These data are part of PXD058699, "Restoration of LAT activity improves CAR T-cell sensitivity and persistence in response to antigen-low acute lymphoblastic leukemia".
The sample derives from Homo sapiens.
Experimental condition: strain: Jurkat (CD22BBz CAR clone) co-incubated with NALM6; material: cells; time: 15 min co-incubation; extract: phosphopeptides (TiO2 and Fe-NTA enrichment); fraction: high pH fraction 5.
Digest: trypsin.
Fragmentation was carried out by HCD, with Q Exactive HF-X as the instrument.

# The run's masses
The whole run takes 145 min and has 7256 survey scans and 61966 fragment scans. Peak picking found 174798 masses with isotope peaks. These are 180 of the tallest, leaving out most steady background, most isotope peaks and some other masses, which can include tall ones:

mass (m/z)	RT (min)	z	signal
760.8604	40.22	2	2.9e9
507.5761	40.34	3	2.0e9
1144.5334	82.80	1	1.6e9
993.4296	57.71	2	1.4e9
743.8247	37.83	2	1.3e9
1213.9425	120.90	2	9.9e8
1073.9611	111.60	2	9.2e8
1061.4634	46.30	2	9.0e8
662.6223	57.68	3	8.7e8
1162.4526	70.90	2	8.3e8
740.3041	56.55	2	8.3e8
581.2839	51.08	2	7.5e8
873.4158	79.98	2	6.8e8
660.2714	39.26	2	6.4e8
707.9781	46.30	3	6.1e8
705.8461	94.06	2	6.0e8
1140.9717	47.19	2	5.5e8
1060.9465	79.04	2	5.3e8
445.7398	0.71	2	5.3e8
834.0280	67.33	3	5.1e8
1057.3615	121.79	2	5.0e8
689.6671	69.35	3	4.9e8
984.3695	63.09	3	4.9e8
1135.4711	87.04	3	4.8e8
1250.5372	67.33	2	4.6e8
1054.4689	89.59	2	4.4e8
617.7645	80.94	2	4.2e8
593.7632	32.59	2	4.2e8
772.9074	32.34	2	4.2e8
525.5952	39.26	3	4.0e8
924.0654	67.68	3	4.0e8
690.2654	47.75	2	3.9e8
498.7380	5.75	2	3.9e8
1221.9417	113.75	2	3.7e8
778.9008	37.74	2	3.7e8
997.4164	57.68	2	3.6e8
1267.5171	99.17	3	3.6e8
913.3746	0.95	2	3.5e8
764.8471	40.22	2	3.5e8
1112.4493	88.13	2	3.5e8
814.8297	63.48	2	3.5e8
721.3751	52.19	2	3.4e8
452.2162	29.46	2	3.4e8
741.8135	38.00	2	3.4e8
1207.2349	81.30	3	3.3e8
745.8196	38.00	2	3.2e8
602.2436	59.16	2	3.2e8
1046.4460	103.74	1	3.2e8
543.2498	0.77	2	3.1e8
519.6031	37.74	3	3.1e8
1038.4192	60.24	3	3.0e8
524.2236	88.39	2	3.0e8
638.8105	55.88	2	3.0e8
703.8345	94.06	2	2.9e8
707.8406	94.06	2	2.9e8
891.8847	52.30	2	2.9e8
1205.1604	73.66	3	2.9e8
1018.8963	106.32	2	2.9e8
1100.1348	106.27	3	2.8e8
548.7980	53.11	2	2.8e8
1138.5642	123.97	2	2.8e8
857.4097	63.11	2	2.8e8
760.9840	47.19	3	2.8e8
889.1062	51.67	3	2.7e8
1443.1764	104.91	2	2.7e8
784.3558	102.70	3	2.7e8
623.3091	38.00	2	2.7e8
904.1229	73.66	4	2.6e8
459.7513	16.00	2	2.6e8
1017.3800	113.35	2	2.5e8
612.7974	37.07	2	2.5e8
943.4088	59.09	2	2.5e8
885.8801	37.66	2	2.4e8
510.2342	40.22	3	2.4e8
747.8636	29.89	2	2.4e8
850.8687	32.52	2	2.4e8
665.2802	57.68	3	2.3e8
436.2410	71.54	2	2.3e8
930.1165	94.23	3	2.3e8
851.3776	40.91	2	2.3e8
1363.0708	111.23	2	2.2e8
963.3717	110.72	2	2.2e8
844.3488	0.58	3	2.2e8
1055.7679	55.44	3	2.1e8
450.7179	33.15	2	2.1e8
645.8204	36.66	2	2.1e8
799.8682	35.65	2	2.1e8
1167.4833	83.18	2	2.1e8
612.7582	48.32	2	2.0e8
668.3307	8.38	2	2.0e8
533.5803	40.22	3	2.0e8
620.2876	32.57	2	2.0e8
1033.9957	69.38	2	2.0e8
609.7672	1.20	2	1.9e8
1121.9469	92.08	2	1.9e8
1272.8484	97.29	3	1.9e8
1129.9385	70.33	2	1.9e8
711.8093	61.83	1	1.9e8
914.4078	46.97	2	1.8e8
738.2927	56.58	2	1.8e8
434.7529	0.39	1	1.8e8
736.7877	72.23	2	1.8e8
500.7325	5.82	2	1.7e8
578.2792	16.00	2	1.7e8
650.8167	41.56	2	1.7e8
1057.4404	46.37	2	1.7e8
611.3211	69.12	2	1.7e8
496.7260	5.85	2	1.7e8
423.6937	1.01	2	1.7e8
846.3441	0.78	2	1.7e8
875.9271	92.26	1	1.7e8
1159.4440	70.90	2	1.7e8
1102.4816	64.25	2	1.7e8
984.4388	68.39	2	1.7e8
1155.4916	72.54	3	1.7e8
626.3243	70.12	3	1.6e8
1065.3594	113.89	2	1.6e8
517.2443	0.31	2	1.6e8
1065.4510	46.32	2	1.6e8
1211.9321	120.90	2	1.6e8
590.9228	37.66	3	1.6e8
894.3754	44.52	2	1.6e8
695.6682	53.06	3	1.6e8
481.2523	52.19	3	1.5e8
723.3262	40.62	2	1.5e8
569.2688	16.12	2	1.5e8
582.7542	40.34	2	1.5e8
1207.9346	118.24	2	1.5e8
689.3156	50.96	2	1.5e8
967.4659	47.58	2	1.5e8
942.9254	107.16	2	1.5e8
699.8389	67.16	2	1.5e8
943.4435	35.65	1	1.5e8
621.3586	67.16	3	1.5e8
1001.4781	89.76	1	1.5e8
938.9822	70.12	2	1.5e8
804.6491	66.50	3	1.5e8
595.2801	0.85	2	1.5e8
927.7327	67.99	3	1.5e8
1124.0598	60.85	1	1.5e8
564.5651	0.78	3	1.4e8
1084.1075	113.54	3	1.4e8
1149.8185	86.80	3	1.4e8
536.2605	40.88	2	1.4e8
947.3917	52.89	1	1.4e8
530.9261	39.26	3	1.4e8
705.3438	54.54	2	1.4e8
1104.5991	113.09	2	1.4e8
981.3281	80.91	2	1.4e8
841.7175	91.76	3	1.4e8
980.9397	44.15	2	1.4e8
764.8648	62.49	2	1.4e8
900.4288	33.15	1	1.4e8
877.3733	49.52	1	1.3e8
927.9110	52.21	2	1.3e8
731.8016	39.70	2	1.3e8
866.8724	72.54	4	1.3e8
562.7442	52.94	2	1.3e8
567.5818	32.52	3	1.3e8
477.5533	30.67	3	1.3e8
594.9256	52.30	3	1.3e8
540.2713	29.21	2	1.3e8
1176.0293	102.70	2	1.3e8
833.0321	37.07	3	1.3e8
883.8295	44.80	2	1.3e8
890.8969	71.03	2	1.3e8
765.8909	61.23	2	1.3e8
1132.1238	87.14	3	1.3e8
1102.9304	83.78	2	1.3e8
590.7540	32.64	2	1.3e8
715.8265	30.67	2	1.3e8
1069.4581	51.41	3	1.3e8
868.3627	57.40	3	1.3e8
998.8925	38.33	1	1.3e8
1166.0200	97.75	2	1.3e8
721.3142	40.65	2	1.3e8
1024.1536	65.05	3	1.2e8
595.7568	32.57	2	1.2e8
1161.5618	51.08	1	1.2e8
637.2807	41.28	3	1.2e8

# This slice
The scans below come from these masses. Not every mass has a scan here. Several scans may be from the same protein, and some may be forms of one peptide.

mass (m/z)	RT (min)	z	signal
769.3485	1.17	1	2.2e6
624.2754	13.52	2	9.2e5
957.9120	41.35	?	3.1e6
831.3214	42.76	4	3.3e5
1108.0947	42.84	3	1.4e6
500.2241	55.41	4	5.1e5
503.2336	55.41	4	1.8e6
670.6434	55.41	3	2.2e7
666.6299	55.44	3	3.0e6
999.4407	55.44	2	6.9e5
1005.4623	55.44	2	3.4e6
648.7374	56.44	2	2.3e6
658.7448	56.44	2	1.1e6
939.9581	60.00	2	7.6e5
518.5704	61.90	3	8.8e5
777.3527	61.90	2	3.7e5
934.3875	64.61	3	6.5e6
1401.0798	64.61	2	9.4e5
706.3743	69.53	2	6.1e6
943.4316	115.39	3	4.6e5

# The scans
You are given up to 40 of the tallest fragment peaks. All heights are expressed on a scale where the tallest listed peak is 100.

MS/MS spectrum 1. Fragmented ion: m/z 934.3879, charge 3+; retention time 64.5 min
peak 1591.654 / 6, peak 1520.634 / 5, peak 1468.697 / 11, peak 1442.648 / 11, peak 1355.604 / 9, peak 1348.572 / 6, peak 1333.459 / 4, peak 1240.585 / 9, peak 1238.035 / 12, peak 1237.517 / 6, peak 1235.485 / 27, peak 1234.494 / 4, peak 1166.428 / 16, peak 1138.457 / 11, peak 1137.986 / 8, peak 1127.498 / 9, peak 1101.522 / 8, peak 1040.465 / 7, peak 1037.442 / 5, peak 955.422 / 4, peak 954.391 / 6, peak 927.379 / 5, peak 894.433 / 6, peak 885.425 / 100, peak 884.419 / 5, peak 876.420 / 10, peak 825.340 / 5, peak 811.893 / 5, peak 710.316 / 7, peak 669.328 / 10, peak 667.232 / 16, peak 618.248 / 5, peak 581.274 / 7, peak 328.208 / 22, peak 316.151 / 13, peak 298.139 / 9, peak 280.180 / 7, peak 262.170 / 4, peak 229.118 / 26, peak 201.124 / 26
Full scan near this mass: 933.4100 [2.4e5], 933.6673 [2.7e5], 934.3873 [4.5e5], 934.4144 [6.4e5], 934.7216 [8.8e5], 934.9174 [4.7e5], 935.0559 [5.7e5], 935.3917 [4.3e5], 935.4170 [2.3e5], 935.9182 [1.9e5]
Sequence: VESLSDGSSHIAGDLPS[Phospho]DEDEGEDEK[Label:2H(4)] (confidence 0.99)
Protein: Zinc finger and BTB domain-containing protein 18 (ZBTB18, Q99592)
Fragment annotation: 201.124 is a2+, 229.118 is b2+, 262.170 is y2-H2O+, 280.180 is y2+, 298.139 is b3-H2O+, 316.151 is b3+, 581.274 is y5+, 618.248 is y11-H3PO4++, 667.232 is y11++, 710.316 is y6+, 825.340 is y7+, 954.391 is y8+, 1137.986 is y22-H3PO4++, 1234.494 is y23-H2O++, 1235.485 is y11-H3PO4+, 1238.035 is y24-H3PO4++, 1240.585 is b13+, 1333.459 is y11+, 1348.572 is y12-H3PO4+, 1355.604 is b14+, 1468.697 is b15+, 1520.634 is y14-H3PO4+, 1591.654 is y15-H3PO4+

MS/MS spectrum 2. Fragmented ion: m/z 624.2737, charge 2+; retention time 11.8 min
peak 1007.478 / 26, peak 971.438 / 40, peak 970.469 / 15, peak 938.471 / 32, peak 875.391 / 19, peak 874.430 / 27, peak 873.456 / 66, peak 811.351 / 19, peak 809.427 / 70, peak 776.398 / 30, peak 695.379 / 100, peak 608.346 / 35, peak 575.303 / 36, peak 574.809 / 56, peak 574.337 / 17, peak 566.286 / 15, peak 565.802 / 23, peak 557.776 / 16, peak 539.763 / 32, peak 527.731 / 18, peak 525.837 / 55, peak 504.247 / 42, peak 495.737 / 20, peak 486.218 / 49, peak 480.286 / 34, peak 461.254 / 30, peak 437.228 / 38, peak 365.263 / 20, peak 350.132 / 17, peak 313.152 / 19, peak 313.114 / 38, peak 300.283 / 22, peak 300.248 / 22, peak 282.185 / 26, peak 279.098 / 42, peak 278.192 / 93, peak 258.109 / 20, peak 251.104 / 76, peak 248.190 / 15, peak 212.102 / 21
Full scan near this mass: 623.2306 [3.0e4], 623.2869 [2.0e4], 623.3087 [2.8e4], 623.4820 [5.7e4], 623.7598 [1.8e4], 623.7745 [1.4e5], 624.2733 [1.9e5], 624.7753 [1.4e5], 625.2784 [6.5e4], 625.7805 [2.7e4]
Sequence: AAS[Phospho]ENSQDALR[Label:13C(6)] (confidence 0.99)
Protein: DNA-binding protein Ikaros (IKZF1, Q13422)
Fragment annotation: 212.102 is b3-H3PO4+, 365.263 is y3+, 480.286 is y4+, 504.247 is y9-H3PO4++, 539.763 is y10-H3PO4++, 608.346 is y5+, 695.379 is y6+, 809.427 is y7+, 938.471 is y8+, 1007.478 is y9-H3PO4+

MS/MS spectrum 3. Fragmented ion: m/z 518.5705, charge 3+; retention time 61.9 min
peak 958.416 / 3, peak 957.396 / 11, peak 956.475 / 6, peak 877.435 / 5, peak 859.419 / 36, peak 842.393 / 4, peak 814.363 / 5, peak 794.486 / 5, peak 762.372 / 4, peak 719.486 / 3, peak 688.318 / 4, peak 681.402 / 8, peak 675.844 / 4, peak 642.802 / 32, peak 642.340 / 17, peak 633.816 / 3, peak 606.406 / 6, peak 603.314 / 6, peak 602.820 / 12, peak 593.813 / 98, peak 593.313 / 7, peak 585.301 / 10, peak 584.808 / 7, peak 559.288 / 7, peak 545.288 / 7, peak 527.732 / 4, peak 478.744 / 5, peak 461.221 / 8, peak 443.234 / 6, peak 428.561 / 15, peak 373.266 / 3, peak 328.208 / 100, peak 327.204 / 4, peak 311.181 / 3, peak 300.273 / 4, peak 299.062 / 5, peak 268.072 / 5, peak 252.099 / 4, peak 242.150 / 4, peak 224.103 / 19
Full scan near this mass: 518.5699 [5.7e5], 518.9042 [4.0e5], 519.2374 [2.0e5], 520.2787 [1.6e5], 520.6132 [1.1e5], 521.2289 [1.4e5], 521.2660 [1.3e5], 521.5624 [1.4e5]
Sequence: DGPPLR[Label:13C(6)]GS[Phospho]NMDFR[Label:13C(6)] (confidence 0.99)
Protein: Eukaryotic translation initiation factor 4H (EIF4H, Q15056)
Fragment annotation: 252.099 is b3-H2O+, 311.181 is y2-NH3+, 328.208 is y2+, 373.266 is internal PLR[Label:13C(6)], 443.234 is y3+, 461.221 is y11+++, 545.288 is y9-H3PO4++, 593.813 is y10-H3PO4++, 642.340 is y11-H3PO4++, 642.802 is y10++, 688.318 is y5+, 814.363 is y7-H3PO4+

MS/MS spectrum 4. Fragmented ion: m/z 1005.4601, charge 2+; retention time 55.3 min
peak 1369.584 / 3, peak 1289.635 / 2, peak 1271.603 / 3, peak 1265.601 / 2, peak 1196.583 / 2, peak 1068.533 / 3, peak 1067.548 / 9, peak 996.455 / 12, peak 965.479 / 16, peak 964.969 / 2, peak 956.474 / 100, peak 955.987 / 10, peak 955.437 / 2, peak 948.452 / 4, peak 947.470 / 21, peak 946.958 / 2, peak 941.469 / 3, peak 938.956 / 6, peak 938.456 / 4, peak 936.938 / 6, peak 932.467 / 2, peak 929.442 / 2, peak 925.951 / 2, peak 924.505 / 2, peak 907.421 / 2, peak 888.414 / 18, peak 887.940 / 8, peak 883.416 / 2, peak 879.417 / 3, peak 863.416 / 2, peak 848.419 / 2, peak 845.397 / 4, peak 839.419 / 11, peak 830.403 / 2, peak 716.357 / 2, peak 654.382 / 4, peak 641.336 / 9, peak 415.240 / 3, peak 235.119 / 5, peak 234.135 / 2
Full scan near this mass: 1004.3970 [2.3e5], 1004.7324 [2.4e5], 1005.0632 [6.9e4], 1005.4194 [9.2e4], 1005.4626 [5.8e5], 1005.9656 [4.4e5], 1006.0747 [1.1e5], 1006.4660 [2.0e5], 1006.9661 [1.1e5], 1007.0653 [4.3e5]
Sequence: HPSYR[Label:13C(6)]S[Phospho]EPSLEPESFR[Label:13C(6)] (confidence 0.80); HPS[Phospho]YR[Label:13C(6)]SEPSLEPESFR[Label:13C(6)] (confidence 0.10)
Protein: Palmitoyltransferase ZDHHC5 (ZDHHC5, Q9C0B5)
Fragment annotation, taking the likeliest candidate: 235.119 is b2+, 415.240 is y3+, 641.336 is y5+, 716.357 is b6-H3PO4+, 839.419 is y14-H3PO4++, 845.397 is b7-H3PO4+, 879.417 is y14-H2O++, 887.940 is y15-H3PO4++, 888.414 is y14++, 936.938 is y15++, 956.474 is p-H3PO4++, 996.455 is p-H2O++, 1067.548 is y9+, 1196.583 is y10+, 1265.601 is y11-H3PO4+, 1271.603 is b11-H3PO4+, 1369.584 is b11+

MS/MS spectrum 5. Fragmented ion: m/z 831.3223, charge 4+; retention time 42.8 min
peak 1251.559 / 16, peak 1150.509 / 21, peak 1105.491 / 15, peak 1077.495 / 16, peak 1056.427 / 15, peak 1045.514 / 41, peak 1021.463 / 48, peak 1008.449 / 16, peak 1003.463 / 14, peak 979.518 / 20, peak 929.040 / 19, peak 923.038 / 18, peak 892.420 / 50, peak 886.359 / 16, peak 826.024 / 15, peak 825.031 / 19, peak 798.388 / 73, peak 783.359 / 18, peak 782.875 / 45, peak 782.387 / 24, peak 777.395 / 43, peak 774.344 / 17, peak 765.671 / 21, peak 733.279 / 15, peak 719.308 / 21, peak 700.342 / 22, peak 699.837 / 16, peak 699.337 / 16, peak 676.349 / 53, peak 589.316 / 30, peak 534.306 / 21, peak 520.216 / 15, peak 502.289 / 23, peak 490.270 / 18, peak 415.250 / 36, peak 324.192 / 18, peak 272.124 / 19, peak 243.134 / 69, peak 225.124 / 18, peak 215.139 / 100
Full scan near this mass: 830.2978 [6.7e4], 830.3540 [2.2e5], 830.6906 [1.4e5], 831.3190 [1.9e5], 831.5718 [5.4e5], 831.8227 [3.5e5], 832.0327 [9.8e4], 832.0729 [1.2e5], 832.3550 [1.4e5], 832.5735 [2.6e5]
Sequence: ELVGDTGS[Phospho]QEGDHEPS[Phospho]GSETEEDTSSSPHR[Label:13C(6)] (confidence 0.25); ELVGDTGS[Phospho]QEGDHEPSGS[Phospho]ETEEDTSSSPHR[Label:13C(6)] (confidence 0.15); ELVGDTGSQEGDHEPS[Phospho]GS[Phospho]ETEEDTSSSPHR[Label:13C(6)] (confidence 0.15); ELVGDT[Phospho]GSQEGDHEPS[Phospho]GSETEEDTSSSPHR[Label:13C(6)] (confidence 0.15); something else (confidence 0.30)
Protein: Small integral membrane protein 13 (SMIM13, P0DJ93), if the peptide is right
Fragment annotation, taking the likeliest candidate: 215.139 is a2+, 225.124 is b2-H2O+, 243.134 is b2+, 272.124 is internal VGD, 324.192 is b3-H2O+, 415.250 is y3+, 502.289 is y4+, 589.316 is y5+, 676.349 is y6+, 777.395 is y7+, 892.420 is y8+, 1003.463 is y9-H2O+, 1021.463 is y9+, 1150.509 is y10+, 1251.559 is y11+

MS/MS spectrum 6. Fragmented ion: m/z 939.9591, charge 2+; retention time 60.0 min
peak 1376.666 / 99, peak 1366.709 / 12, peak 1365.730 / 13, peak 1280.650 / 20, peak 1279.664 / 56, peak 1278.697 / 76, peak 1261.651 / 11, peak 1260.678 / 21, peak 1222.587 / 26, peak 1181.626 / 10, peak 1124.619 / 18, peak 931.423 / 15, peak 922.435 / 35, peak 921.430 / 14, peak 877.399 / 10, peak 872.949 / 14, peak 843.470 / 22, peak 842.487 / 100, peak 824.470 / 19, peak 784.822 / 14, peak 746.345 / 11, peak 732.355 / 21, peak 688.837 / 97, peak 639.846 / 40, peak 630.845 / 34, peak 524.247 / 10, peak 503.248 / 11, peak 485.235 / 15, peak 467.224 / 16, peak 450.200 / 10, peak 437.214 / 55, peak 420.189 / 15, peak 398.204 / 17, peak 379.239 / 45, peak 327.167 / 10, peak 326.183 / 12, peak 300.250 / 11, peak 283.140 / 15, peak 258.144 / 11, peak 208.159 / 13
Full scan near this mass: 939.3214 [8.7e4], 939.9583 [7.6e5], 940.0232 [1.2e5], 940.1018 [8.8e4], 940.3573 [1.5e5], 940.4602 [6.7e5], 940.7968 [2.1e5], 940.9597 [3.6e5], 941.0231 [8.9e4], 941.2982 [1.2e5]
Sequence: SLGSASPGPGQPPLSS[Phospho]PTR[Label:13C(6)] (confidence 0.80); SLGSASPGPGQPPLS[Phospho]SPTR[Label:13C(6)] (confidence 0.05)
Protein: Palmitoyltransferase ZDHHC5 (ZDHHC5, Q9C0B5)
Fragment annotation, taking the likeliest candidate: 258.144 is b3+, 283.140 is internal PGQ, 327.167 is b4-H2O+, 379.239 is y3+, 398.204 is b5-H2O+, 437.214 is internal PGPGQ, 485.235 is b6-H2O+, 503.248 is b6+, 639.846 is y13-H3PO4++, 688.837 is y13++, 732.355 is y14++, 746.345 is y6+, 842.487 is y8-H3PO4+, 921.430 is b11-H2O+, 922.435 is b11-NH3+, 1124.619 is y11-H3PO4+, 1181.626 is y12-H3PO4+, 1222.587 is y11+, 1278.697 is y13-H3PO4+, 1365.730 is y14-H3PO4+, 1376.666 is y13+

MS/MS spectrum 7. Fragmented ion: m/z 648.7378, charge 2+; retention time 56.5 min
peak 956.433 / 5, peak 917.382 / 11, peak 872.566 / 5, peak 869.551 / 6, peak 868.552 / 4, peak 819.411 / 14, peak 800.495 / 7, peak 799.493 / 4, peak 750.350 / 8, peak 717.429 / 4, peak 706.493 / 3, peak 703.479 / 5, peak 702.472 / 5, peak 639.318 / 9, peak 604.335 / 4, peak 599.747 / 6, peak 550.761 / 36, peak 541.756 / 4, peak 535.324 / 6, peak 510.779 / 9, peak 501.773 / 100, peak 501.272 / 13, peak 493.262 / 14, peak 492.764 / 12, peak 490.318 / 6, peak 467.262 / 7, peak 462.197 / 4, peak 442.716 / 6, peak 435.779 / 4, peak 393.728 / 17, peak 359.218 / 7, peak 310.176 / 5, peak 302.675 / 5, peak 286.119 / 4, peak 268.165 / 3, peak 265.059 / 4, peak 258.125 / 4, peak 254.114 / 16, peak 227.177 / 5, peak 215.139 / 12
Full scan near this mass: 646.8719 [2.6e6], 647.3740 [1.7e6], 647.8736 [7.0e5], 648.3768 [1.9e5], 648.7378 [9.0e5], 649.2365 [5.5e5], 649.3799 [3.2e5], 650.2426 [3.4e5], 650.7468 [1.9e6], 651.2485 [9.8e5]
Sequence: DS[Phospho]PPT[Phospho]PTMYK (confidence 0.90)
Protein: Palmitoyltransferase ZDHHC5 (ZDHHC5, Q9C0B5)
Fragment annotation: 310.176 is y2+, 599.747 is p-H3PO4++, 639.318 is y5+, 819.411 is y7-H3PO4+, 917.382 is y7+

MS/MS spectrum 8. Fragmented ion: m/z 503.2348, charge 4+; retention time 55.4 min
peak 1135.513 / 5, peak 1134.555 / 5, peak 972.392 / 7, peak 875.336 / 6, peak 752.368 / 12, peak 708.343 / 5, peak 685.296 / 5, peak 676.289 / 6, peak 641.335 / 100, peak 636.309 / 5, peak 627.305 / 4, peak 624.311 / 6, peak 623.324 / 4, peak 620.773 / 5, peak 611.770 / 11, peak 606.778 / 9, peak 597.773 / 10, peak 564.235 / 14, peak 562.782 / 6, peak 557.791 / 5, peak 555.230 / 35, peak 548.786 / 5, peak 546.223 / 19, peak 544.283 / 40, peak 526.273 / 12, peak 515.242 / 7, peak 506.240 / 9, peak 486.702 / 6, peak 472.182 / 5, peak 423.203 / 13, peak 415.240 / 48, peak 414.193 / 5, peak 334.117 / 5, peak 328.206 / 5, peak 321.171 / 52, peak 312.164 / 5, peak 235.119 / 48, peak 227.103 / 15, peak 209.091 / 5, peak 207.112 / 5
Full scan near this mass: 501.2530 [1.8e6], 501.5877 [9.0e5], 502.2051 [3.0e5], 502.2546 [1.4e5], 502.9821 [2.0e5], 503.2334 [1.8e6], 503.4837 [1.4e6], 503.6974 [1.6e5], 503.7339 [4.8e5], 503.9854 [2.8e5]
Sequence: HPSYR[Label:13C(6)]S[Phospho]EPSLEPESFR[Label:13C(6)] (confidence 0.50); HPS[Phospho]YR[Label:13C(6)]SEPSLEPESFR[Label:13C(6)] (confidence 0.50)
Protein: Palmitoyltransferase ZDHHC5 (ZDHHC5, Q9C0B5)
Fragment annotation, taking the likeliest candidate: 209.091 is internal EP-H2O, 227.103 is internal EP, 235.119 is b2+, 312.164 is y5-H2O++, 321.171 is y5++, 328.206 is y2+, 415.240 is y3+, 423.203 is b7-H3PO4++, 515.242 is b9-H3PO4++, 526.273 is y4-H2O+, 544.283 is y4+, 555.230 is b9-H2O++, 564.235 is b9++, 611.770 is b10-H2O++, 620.773 is b10++, 623.324 is y5-H2O+, 624.311 is y5-NH3+, 636.309 is b11-H3PO4++, 641.335 is y5+, 676.289 is b11-H2O++, 685.296 is b11++, 752.368 is y6-H2O+

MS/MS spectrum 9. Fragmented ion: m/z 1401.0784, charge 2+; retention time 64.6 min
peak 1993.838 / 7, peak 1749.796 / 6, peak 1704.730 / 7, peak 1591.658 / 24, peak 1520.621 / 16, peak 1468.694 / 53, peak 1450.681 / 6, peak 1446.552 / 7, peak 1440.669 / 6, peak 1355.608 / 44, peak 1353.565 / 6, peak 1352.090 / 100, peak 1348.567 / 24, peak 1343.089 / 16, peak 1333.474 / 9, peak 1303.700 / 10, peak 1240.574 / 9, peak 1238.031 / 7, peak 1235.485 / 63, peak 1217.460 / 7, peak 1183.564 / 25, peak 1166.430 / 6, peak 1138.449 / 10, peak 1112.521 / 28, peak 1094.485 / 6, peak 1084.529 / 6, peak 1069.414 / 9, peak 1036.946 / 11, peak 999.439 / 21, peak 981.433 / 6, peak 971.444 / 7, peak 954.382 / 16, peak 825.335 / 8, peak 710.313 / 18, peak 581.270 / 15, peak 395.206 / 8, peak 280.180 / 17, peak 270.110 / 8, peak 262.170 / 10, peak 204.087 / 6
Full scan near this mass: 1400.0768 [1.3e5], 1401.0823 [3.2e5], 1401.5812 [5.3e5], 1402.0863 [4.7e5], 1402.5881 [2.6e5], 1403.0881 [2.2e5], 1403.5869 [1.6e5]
The same neutral mass as scan 1, in a different charge state and at about the same time. Recurring here: scan 1's b14+, b15+, y2+, y5+, y6+, y7+, y8+ and y11+.
Sequence: VESLSDGSSHIAGDLPS[Phospho]DEDEGEDEK[Label:2H(4)] (confidence 0.99)
Protein: Zinc finger and BTB domain-containing protein 18 (ZBTB18, Q99592)
Fragment annotation: 262.170 is y2-H2O+, 280.180 is y2+, 395.206 is y3+, 581.270 is y5+, 710.313 is y6+, 825.335 is y7+, 954.382 is y8+, 971.444 is a10+, 981.433 is b10-H2O+, 999.439 is b10+, 1036.946 is y20-H3PO4++, 1069.414 is y9+, 1084.529 is a11+, 1112.521 is b11+, 1138.449 is y10-H3PO4+, 1183.564 is b12+, 1235.485 is y11-H3PO4+, 1238.031 is y24-H3PO4++, 1240.574 is b13+, 1333.474 is y11+, 1348.567 is y12-H3PO4+, 1352.090 is p-H3PO4++, 1355.608 is b14+, 1446.552 is y12+, 1450.681 is b15-H2O+, 1468.694 is b15+, 1520.621 is y14-H3PO4+, 1591.658 is y15-H3PO4+, 1704.730 is y16-H3PO4+, 1749.796 is b18-H3PO4+, 1993.838 is b20-H3PO4+

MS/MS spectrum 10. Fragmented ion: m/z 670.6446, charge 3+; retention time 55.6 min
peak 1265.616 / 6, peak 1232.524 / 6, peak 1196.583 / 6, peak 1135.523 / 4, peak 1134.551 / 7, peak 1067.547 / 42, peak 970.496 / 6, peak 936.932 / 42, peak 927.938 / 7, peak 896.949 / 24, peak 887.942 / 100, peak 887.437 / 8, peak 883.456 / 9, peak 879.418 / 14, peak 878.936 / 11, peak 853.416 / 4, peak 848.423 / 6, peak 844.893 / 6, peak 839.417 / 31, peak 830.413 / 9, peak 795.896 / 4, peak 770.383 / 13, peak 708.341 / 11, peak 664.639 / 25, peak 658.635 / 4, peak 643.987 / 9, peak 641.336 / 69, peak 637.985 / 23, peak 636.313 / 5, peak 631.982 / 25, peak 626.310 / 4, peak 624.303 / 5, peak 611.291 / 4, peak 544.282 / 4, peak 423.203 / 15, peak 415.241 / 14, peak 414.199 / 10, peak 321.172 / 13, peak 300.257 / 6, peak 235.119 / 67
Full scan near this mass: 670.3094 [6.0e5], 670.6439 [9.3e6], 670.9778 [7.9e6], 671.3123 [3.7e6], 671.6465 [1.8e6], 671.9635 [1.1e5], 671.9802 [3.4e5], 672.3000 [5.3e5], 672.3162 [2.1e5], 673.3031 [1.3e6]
Sequence: HPSYR[Label:13C(6)]S[Phospho]EPSLEPESFR[Label:13C(6)] (confidence 0.90); HPS[Phospho]YR[Label:13C(6)]SEPSLEPESFR[Label:13C(6)] (confidence 0.10)
Protein: Palmitoyltransferase ZDHHC5 (ZDHHC5, Q9C0B5)
Fragment annotation, taking the likeliest candidate: 235.119 is b2+, 321.172 is y5++, 415.241 is y3+, 423.203 is b7-H3PO4++, 544.282 is y4+, 624.303 is y5-NH3+, 636.313 is b11-H3PO4++, 637.985 is p-H3PO4+++, 641.336 is y5+, 664.639 is p-H2O+++, 770.383 is y6+, 795.896 is y13-H3PO4++, 839.417 is y14-H3PO4++, 844.893 is y13++, 883.456 is y7+, 887.942 is y15-H3PO4++, 927.938 is y15-H2O++, 936.932 is y15++, 970.496 is y8+, 1067.547 is y9+, 1196.583 is y10+, 1265.616 is y11-H3PO4+

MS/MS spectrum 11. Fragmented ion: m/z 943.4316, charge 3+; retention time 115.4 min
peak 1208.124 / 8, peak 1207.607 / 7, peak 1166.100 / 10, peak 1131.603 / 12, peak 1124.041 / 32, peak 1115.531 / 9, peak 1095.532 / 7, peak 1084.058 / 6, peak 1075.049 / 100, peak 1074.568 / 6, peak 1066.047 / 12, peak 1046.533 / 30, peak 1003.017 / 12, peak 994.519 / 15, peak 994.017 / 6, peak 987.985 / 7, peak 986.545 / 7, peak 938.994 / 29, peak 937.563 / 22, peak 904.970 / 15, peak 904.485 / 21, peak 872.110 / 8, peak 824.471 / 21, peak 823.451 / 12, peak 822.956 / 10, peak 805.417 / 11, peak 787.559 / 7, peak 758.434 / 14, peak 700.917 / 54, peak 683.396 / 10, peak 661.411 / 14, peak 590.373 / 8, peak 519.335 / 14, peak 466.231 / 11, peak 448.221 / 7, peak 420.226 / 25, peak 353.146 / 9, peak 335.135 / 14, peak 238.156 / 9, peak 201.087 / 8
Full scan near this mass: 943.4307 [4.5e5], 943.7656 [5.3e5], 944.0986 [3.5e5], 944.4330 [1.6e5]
Sequence: EATS[Phospho]LGSQS[Phospho]YEDMR[Label:13C(6)]GILYAAPQLR[Label:13C(6)] (confidence 0.55); EAT[Phospho]SLGSQS[Phospho]YEDMR[Label:13C(6)]GILYAAPQLR[Label:13C(6)] (confidence 0.45)
Protein: B-lymphocyte antigen CD19 (CD19, P15391)
Fragment annotation, taking the likeliest candidate: 201.087 is b2+, 519.335 is y4+, 590.373 is y5+, 661.411 is y6+, 700.917 is y12++, 758.434 is y13++, 822.956 is y14++, 823.451 is y14++ iso1, 824.471 is y7+, 904.485 is y15++, 937.563 is y8+, 938.994 is y16-H3PO4++, 987.985 is y16++, 1003.017 is y17-H3PO4++, 1046.533 is y18-H3PO4++, 1075.049 is y19-H3PO4++, 1095.532 is y18++, 1115.531 is y19-NH3++, 1124.041 is y19++, 1131.603 is y20-H3PO4++

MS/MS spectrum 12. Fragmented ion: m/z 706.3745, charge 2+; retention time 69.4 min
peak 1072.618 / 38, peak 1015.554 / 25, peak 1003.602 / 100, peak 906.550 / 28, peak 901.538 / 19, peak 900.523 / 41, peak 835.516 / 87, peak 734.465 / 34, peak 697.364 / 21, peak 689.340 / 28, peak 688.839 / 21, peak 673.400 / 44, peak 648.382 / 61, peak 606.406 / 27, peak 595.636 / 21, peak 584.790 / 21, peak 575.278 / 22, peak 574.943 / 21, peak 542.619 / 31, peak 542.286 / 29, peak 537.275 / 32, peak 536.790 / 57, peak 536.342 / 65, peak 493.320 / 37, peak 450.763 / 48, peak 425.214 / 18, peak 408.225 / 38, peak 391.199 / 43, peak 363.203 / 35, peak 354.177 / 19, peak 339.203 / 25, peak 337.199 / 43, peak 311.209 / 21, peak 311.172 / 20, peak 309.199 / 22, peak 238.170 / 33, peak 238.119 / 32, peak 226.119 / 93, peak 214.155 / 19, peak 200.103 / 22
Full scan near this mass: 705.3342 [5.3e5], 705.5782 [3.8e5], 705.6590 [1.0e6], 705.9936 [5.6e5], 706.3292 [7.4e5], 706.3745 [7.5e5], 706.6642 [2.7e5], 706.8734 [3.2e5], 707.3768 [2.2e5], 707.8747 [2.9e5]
Sequence: QLS[Phospho]PATQLAIQR[Label:13C(6)] (confidence 0.99)
Protein: Uncharacterized protein C14orf93 (C14orf93, Q9H972)
Fragment annotation: 214.155 is a2+, 309.199 is y2+, 311.172 is b3-H3PO4+, 408.225 is b4-H3PO4+, 493.320 is y4+, 606.406 is y5+, 697.364 is p-H2O++, 734.465 is y6+, 835.516 is y7+, 906.550 is y8+, 1003.602 is y9+, 1072.618 is y10-H3PO4+

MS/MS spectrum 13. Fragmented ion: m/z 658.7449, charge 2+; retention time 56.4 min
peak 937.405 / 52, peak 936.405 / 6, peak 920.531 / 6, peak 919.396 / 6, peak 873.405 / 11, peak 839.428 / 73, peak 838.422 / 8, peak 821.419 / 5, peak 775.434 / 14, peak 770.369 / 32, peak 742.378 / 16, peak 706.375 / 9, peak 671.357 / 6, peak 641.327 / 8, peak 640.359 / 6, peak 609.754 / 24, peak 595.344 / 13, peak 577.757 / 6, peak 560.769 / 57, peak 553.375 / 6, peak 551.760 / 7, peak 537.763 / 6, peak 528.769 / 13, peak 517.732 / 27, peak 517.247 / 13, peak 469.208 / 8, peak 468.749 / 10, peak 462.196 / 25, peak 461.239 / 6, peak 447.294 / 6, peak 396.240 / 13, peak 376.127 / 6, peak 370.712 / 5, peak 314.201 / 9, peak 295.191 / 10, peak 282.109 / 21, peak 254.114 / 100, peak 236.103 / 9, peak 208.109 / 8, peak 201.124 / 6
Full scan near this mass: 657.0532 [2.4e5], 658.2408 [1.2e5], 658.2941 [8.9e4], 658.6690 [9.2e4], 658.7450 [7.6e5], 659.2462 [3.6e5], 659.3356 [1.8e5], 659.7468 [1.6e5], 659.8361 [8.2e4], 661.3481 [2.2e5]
Sequence: DS[Phospho]PPTPT[Phospho]M[Oxidation]YK[Label:2H(4)] (confidence 0.50); DS[Phospho]PPT[Phospho]PTM[Oxidation]YK[Label:2H(4)] (confidence 0.45)
Protein: Palmitoyltransferase ZDHHC5 (ZDHHC5, Q9C0B5)
Fragment annotation, taking the likeliest candidate: 282.109 is b3-H3PO4+, 314.201 is y2+, 461.239 is y3+, 468.749 is y8-H3PO4++, 469.208 is y7++, 517.732 is y8++, 609.754 is p-H3PO4++, 641.327 is y5-H3PO4+, 742.378 is y6-H3PO4+, 839.428 is y7-H3PO4+, 873.405 is y7-CH4SO+, 919.396 is y7-H2O+, 937.405 is y7+

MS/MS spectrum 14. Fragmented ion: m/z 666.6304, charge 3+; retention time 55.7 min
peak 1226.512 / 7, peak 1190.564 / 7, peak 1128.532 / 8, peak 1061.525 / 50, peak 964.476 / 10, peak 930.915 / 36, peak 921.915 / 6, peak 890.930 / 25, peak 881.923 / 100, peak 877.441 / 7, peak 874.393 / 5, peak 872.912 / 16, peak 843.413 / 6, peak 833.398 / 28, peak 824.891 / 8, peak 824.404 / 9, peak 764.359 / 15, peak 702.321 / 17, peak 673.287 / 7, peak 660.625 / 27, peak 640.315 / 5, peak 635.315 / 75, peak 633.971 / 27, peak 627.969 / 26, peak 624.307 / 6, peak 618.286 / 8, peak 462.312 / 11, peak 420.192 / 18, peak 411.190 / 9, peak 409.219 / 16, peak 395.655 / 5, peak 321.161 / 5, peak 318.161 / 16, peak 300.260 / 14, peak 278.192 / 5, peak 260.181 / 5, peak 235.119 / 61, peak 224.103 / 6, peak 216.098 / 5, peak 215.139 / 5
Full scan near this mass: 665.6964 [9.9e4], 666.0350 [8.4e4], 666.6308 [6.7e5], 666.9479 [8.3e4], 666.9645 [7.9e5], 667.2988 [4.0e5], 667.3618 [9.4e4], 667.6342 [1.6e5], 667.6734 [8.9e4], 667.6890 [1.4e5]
Sequence: HPSYRS[Phospho]EPSLEPESFR (confidence 0.90); HPS[Phospho]YRSEPSLEPESFR (confidence 0.10)
Protein: Palmitoyltransferase ZDHHC5 (ZDHHC5, Q9C0B5)
Fragment annotation, taking the likeliest candidate: 235.119 is b2+, 318.161 is y5++, 321.161 is b5++, 395.655 is b6-H2O++, 409.219 is y3+, 420.192 is b7-H3PO4++, 618.286 is y5-NH3+, 633.971 is p-H3PO4+++, 635.315 is y5+, 660.625 is p-H2O+++, 673.287 is b11-H2O++, 764.359 is y6+, 833.398 is y14-H3PO4++, 877.441 is y7+, 881.923 is y15-H3PO4++, 921.915 is y15-H2O++, 930.915 is y15++, 964.476 is y8+, 1061.525 is y9+, 1190.564 is y10+

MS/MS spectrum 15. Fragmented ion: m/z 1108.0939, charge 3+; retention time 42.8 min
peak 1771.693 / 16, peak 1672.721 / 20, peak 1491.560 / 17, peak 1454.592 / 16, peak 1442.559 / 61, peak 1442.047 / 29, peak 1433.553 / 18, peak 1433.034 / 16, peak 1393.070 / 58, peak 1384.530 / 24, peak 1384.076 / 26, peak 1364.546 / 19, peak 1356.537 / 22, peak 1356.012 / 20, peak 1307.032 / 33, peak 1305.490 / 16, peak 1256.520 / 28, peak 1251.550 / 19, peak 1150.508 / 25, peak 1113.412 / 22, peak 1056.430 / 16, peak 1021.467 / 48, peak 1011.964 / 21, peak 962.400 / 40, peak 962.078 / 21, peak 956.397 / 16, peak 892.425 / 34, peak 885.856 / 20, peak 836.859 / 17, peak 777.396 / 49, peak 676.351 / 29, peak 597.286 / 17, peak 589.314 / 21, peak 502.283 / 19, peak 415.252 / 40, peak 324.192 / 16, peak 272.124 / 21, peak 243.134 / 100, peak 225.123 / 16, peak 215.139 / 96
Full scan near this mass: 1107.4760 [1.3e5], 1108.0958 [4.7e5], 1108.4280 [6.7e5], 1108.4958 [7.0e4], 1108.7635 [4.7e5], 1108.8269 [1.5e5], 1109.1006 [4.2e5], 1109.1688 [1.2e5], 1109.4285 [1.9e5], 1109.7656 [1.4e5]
Sequence: ELVGDTGSQEGDHEPS[Phospho]GS[Phospho]ETEEDTSSSPHR[Label:13C(6)] (confidence 0.80); something else (confidence 0.20)
Protein: Small integral membrane protein 13 (SMIM13, P0DJ93), if the peptide is right
Fragment annotation: 215.139 is a2+, 225.123 is b2-H2O+, 243.134 is b2+, 272.124 is internal VGD, 324.192 is b3-H2O+, 415.252 is y3+, 502.283 is y4+, 589.314 is y5+, 597.286 is b6-H2O+, 676.351 is y6+, 777.396 is y7+, 885.856 is y16-H3PO4++, 892.425 is y8+, 1021.467 is y9+, 1150.508 is y10+, 1251.550 is y11+, 1305.490 is y24-H3PO4++, 1356.012 is y25-H3PO4++, 1442.047 is y27-H3PO4++, 1442.559 is y27-H3PO4++ iso1, 1454.592 is b14+

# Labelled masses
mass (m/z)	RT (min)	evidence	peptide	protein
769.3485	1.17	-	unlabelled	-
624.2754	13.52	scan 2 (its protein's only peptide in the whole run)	AAS[Phospho]ENSQDALR[Label:13C(6)]	IKZF1 (rests on one peptide)
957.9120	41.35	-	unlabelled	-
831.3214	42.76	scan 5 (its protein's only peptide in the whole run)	ELVGDTGS[Phospho]QEGDHEPS[Phospho]GSETEEDTSSSPHR[Label:13C(6)] (only a guess)	SMIM13, if the peptide is right (rests on one peptide)
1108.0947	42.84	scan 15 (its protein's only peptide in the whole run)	ELVGDTGSQEGDHEPS[Phospho]GS[Phospho]ETEEDTSSSPHR[Label:13C(6)] (uncertain)	SMIM13, if the peptide is right (rests on one peptide)
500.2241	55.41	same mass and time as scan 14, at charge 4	HPSYRS[Phospho]EPSLEPESFR (site uncertain)	ZDHHC5
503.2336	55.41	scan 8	HPSYR[Label:13C(6)]S[Phospho]EPSLEPESFR[Label:13C(6)] (site uncertain)	ZDHHC5
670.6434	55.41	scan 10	HPSYR[Label:13C(6)]S[Phospho]EPSLEPESFR[Label:13C(6)] (site uncertain)	ZDHHC5
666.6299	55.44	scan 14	HPSYRS[Phospho]EPSLEPESFR (site uncertain)	ZDHHC5
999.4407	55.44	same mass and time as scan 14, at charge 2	HPSYRS[Phospho]EPSLEPESFR (site uncertain)	ZDHHC5
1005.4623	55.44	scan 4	HPSYR[Label:13C(6)]S[Phospho]EPSLEPESFR[Label:13C(6)] (site uncertain)	ZDHHC5
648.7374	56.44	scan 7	DS[Phospho]PPT[Phospho]PTMYK	ZDHHC5
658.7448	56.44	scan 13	DS[Phospho]PPTPT[Phospho]M[Oxidation]YK[Label:2H(4)] (site uncertain)	ZDHHC5
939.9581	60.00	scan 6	SLGSASPGPGQPPLSS[Phospho]PTR[Label:13C(6)] (site uncertain)	ZDHHC5
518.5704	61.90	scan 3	DGPPLR[Label:13C(6)]GS[Phospho]NMDFR[Label:13C(6)]	EIF4H
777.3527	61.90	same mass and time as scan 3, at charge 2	DGPPLR[Label:13C(6)]GS[Phospho]NMDFR[Label:13C(6)]	EIF4H
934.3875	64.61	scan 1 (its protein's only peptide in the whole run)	VESLSDGSSHIAGDLPS[Phospho]DEDEGEDEK[Label:2H(4)]	ZBTB18 (rests on one peptide)
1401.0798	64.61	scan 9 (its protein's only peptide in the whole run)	VESLSDGSSHIAGDLPS[Phospho]DEDEGEDEK[Label:2H(4)]	ZBTB18 (rests on one peptide)
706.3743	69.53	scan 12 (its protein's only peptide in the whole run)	QLS[Phospho]PATQLAIQR[Label:13C(6)]	C14orf93 (rests on one peptide)
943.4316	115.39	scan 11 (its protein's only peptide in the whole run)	EATS[Phospho]LGSQS[Phospho]YEDMR[Label:13C(6)]GILYAAPQLR[Label:13C(6)] (site uncertain)	CD19 (rests on one peptide)

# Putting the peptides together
- Scans 4, 6, 7, 8, 10, 13 and 14: 3 peptides of Palmitoyltransferase ZDHHC5 (ZDHHC5, Q9C0B5). These scans cover residues 344-353, 393-408 and 679-697 of its 715 residues.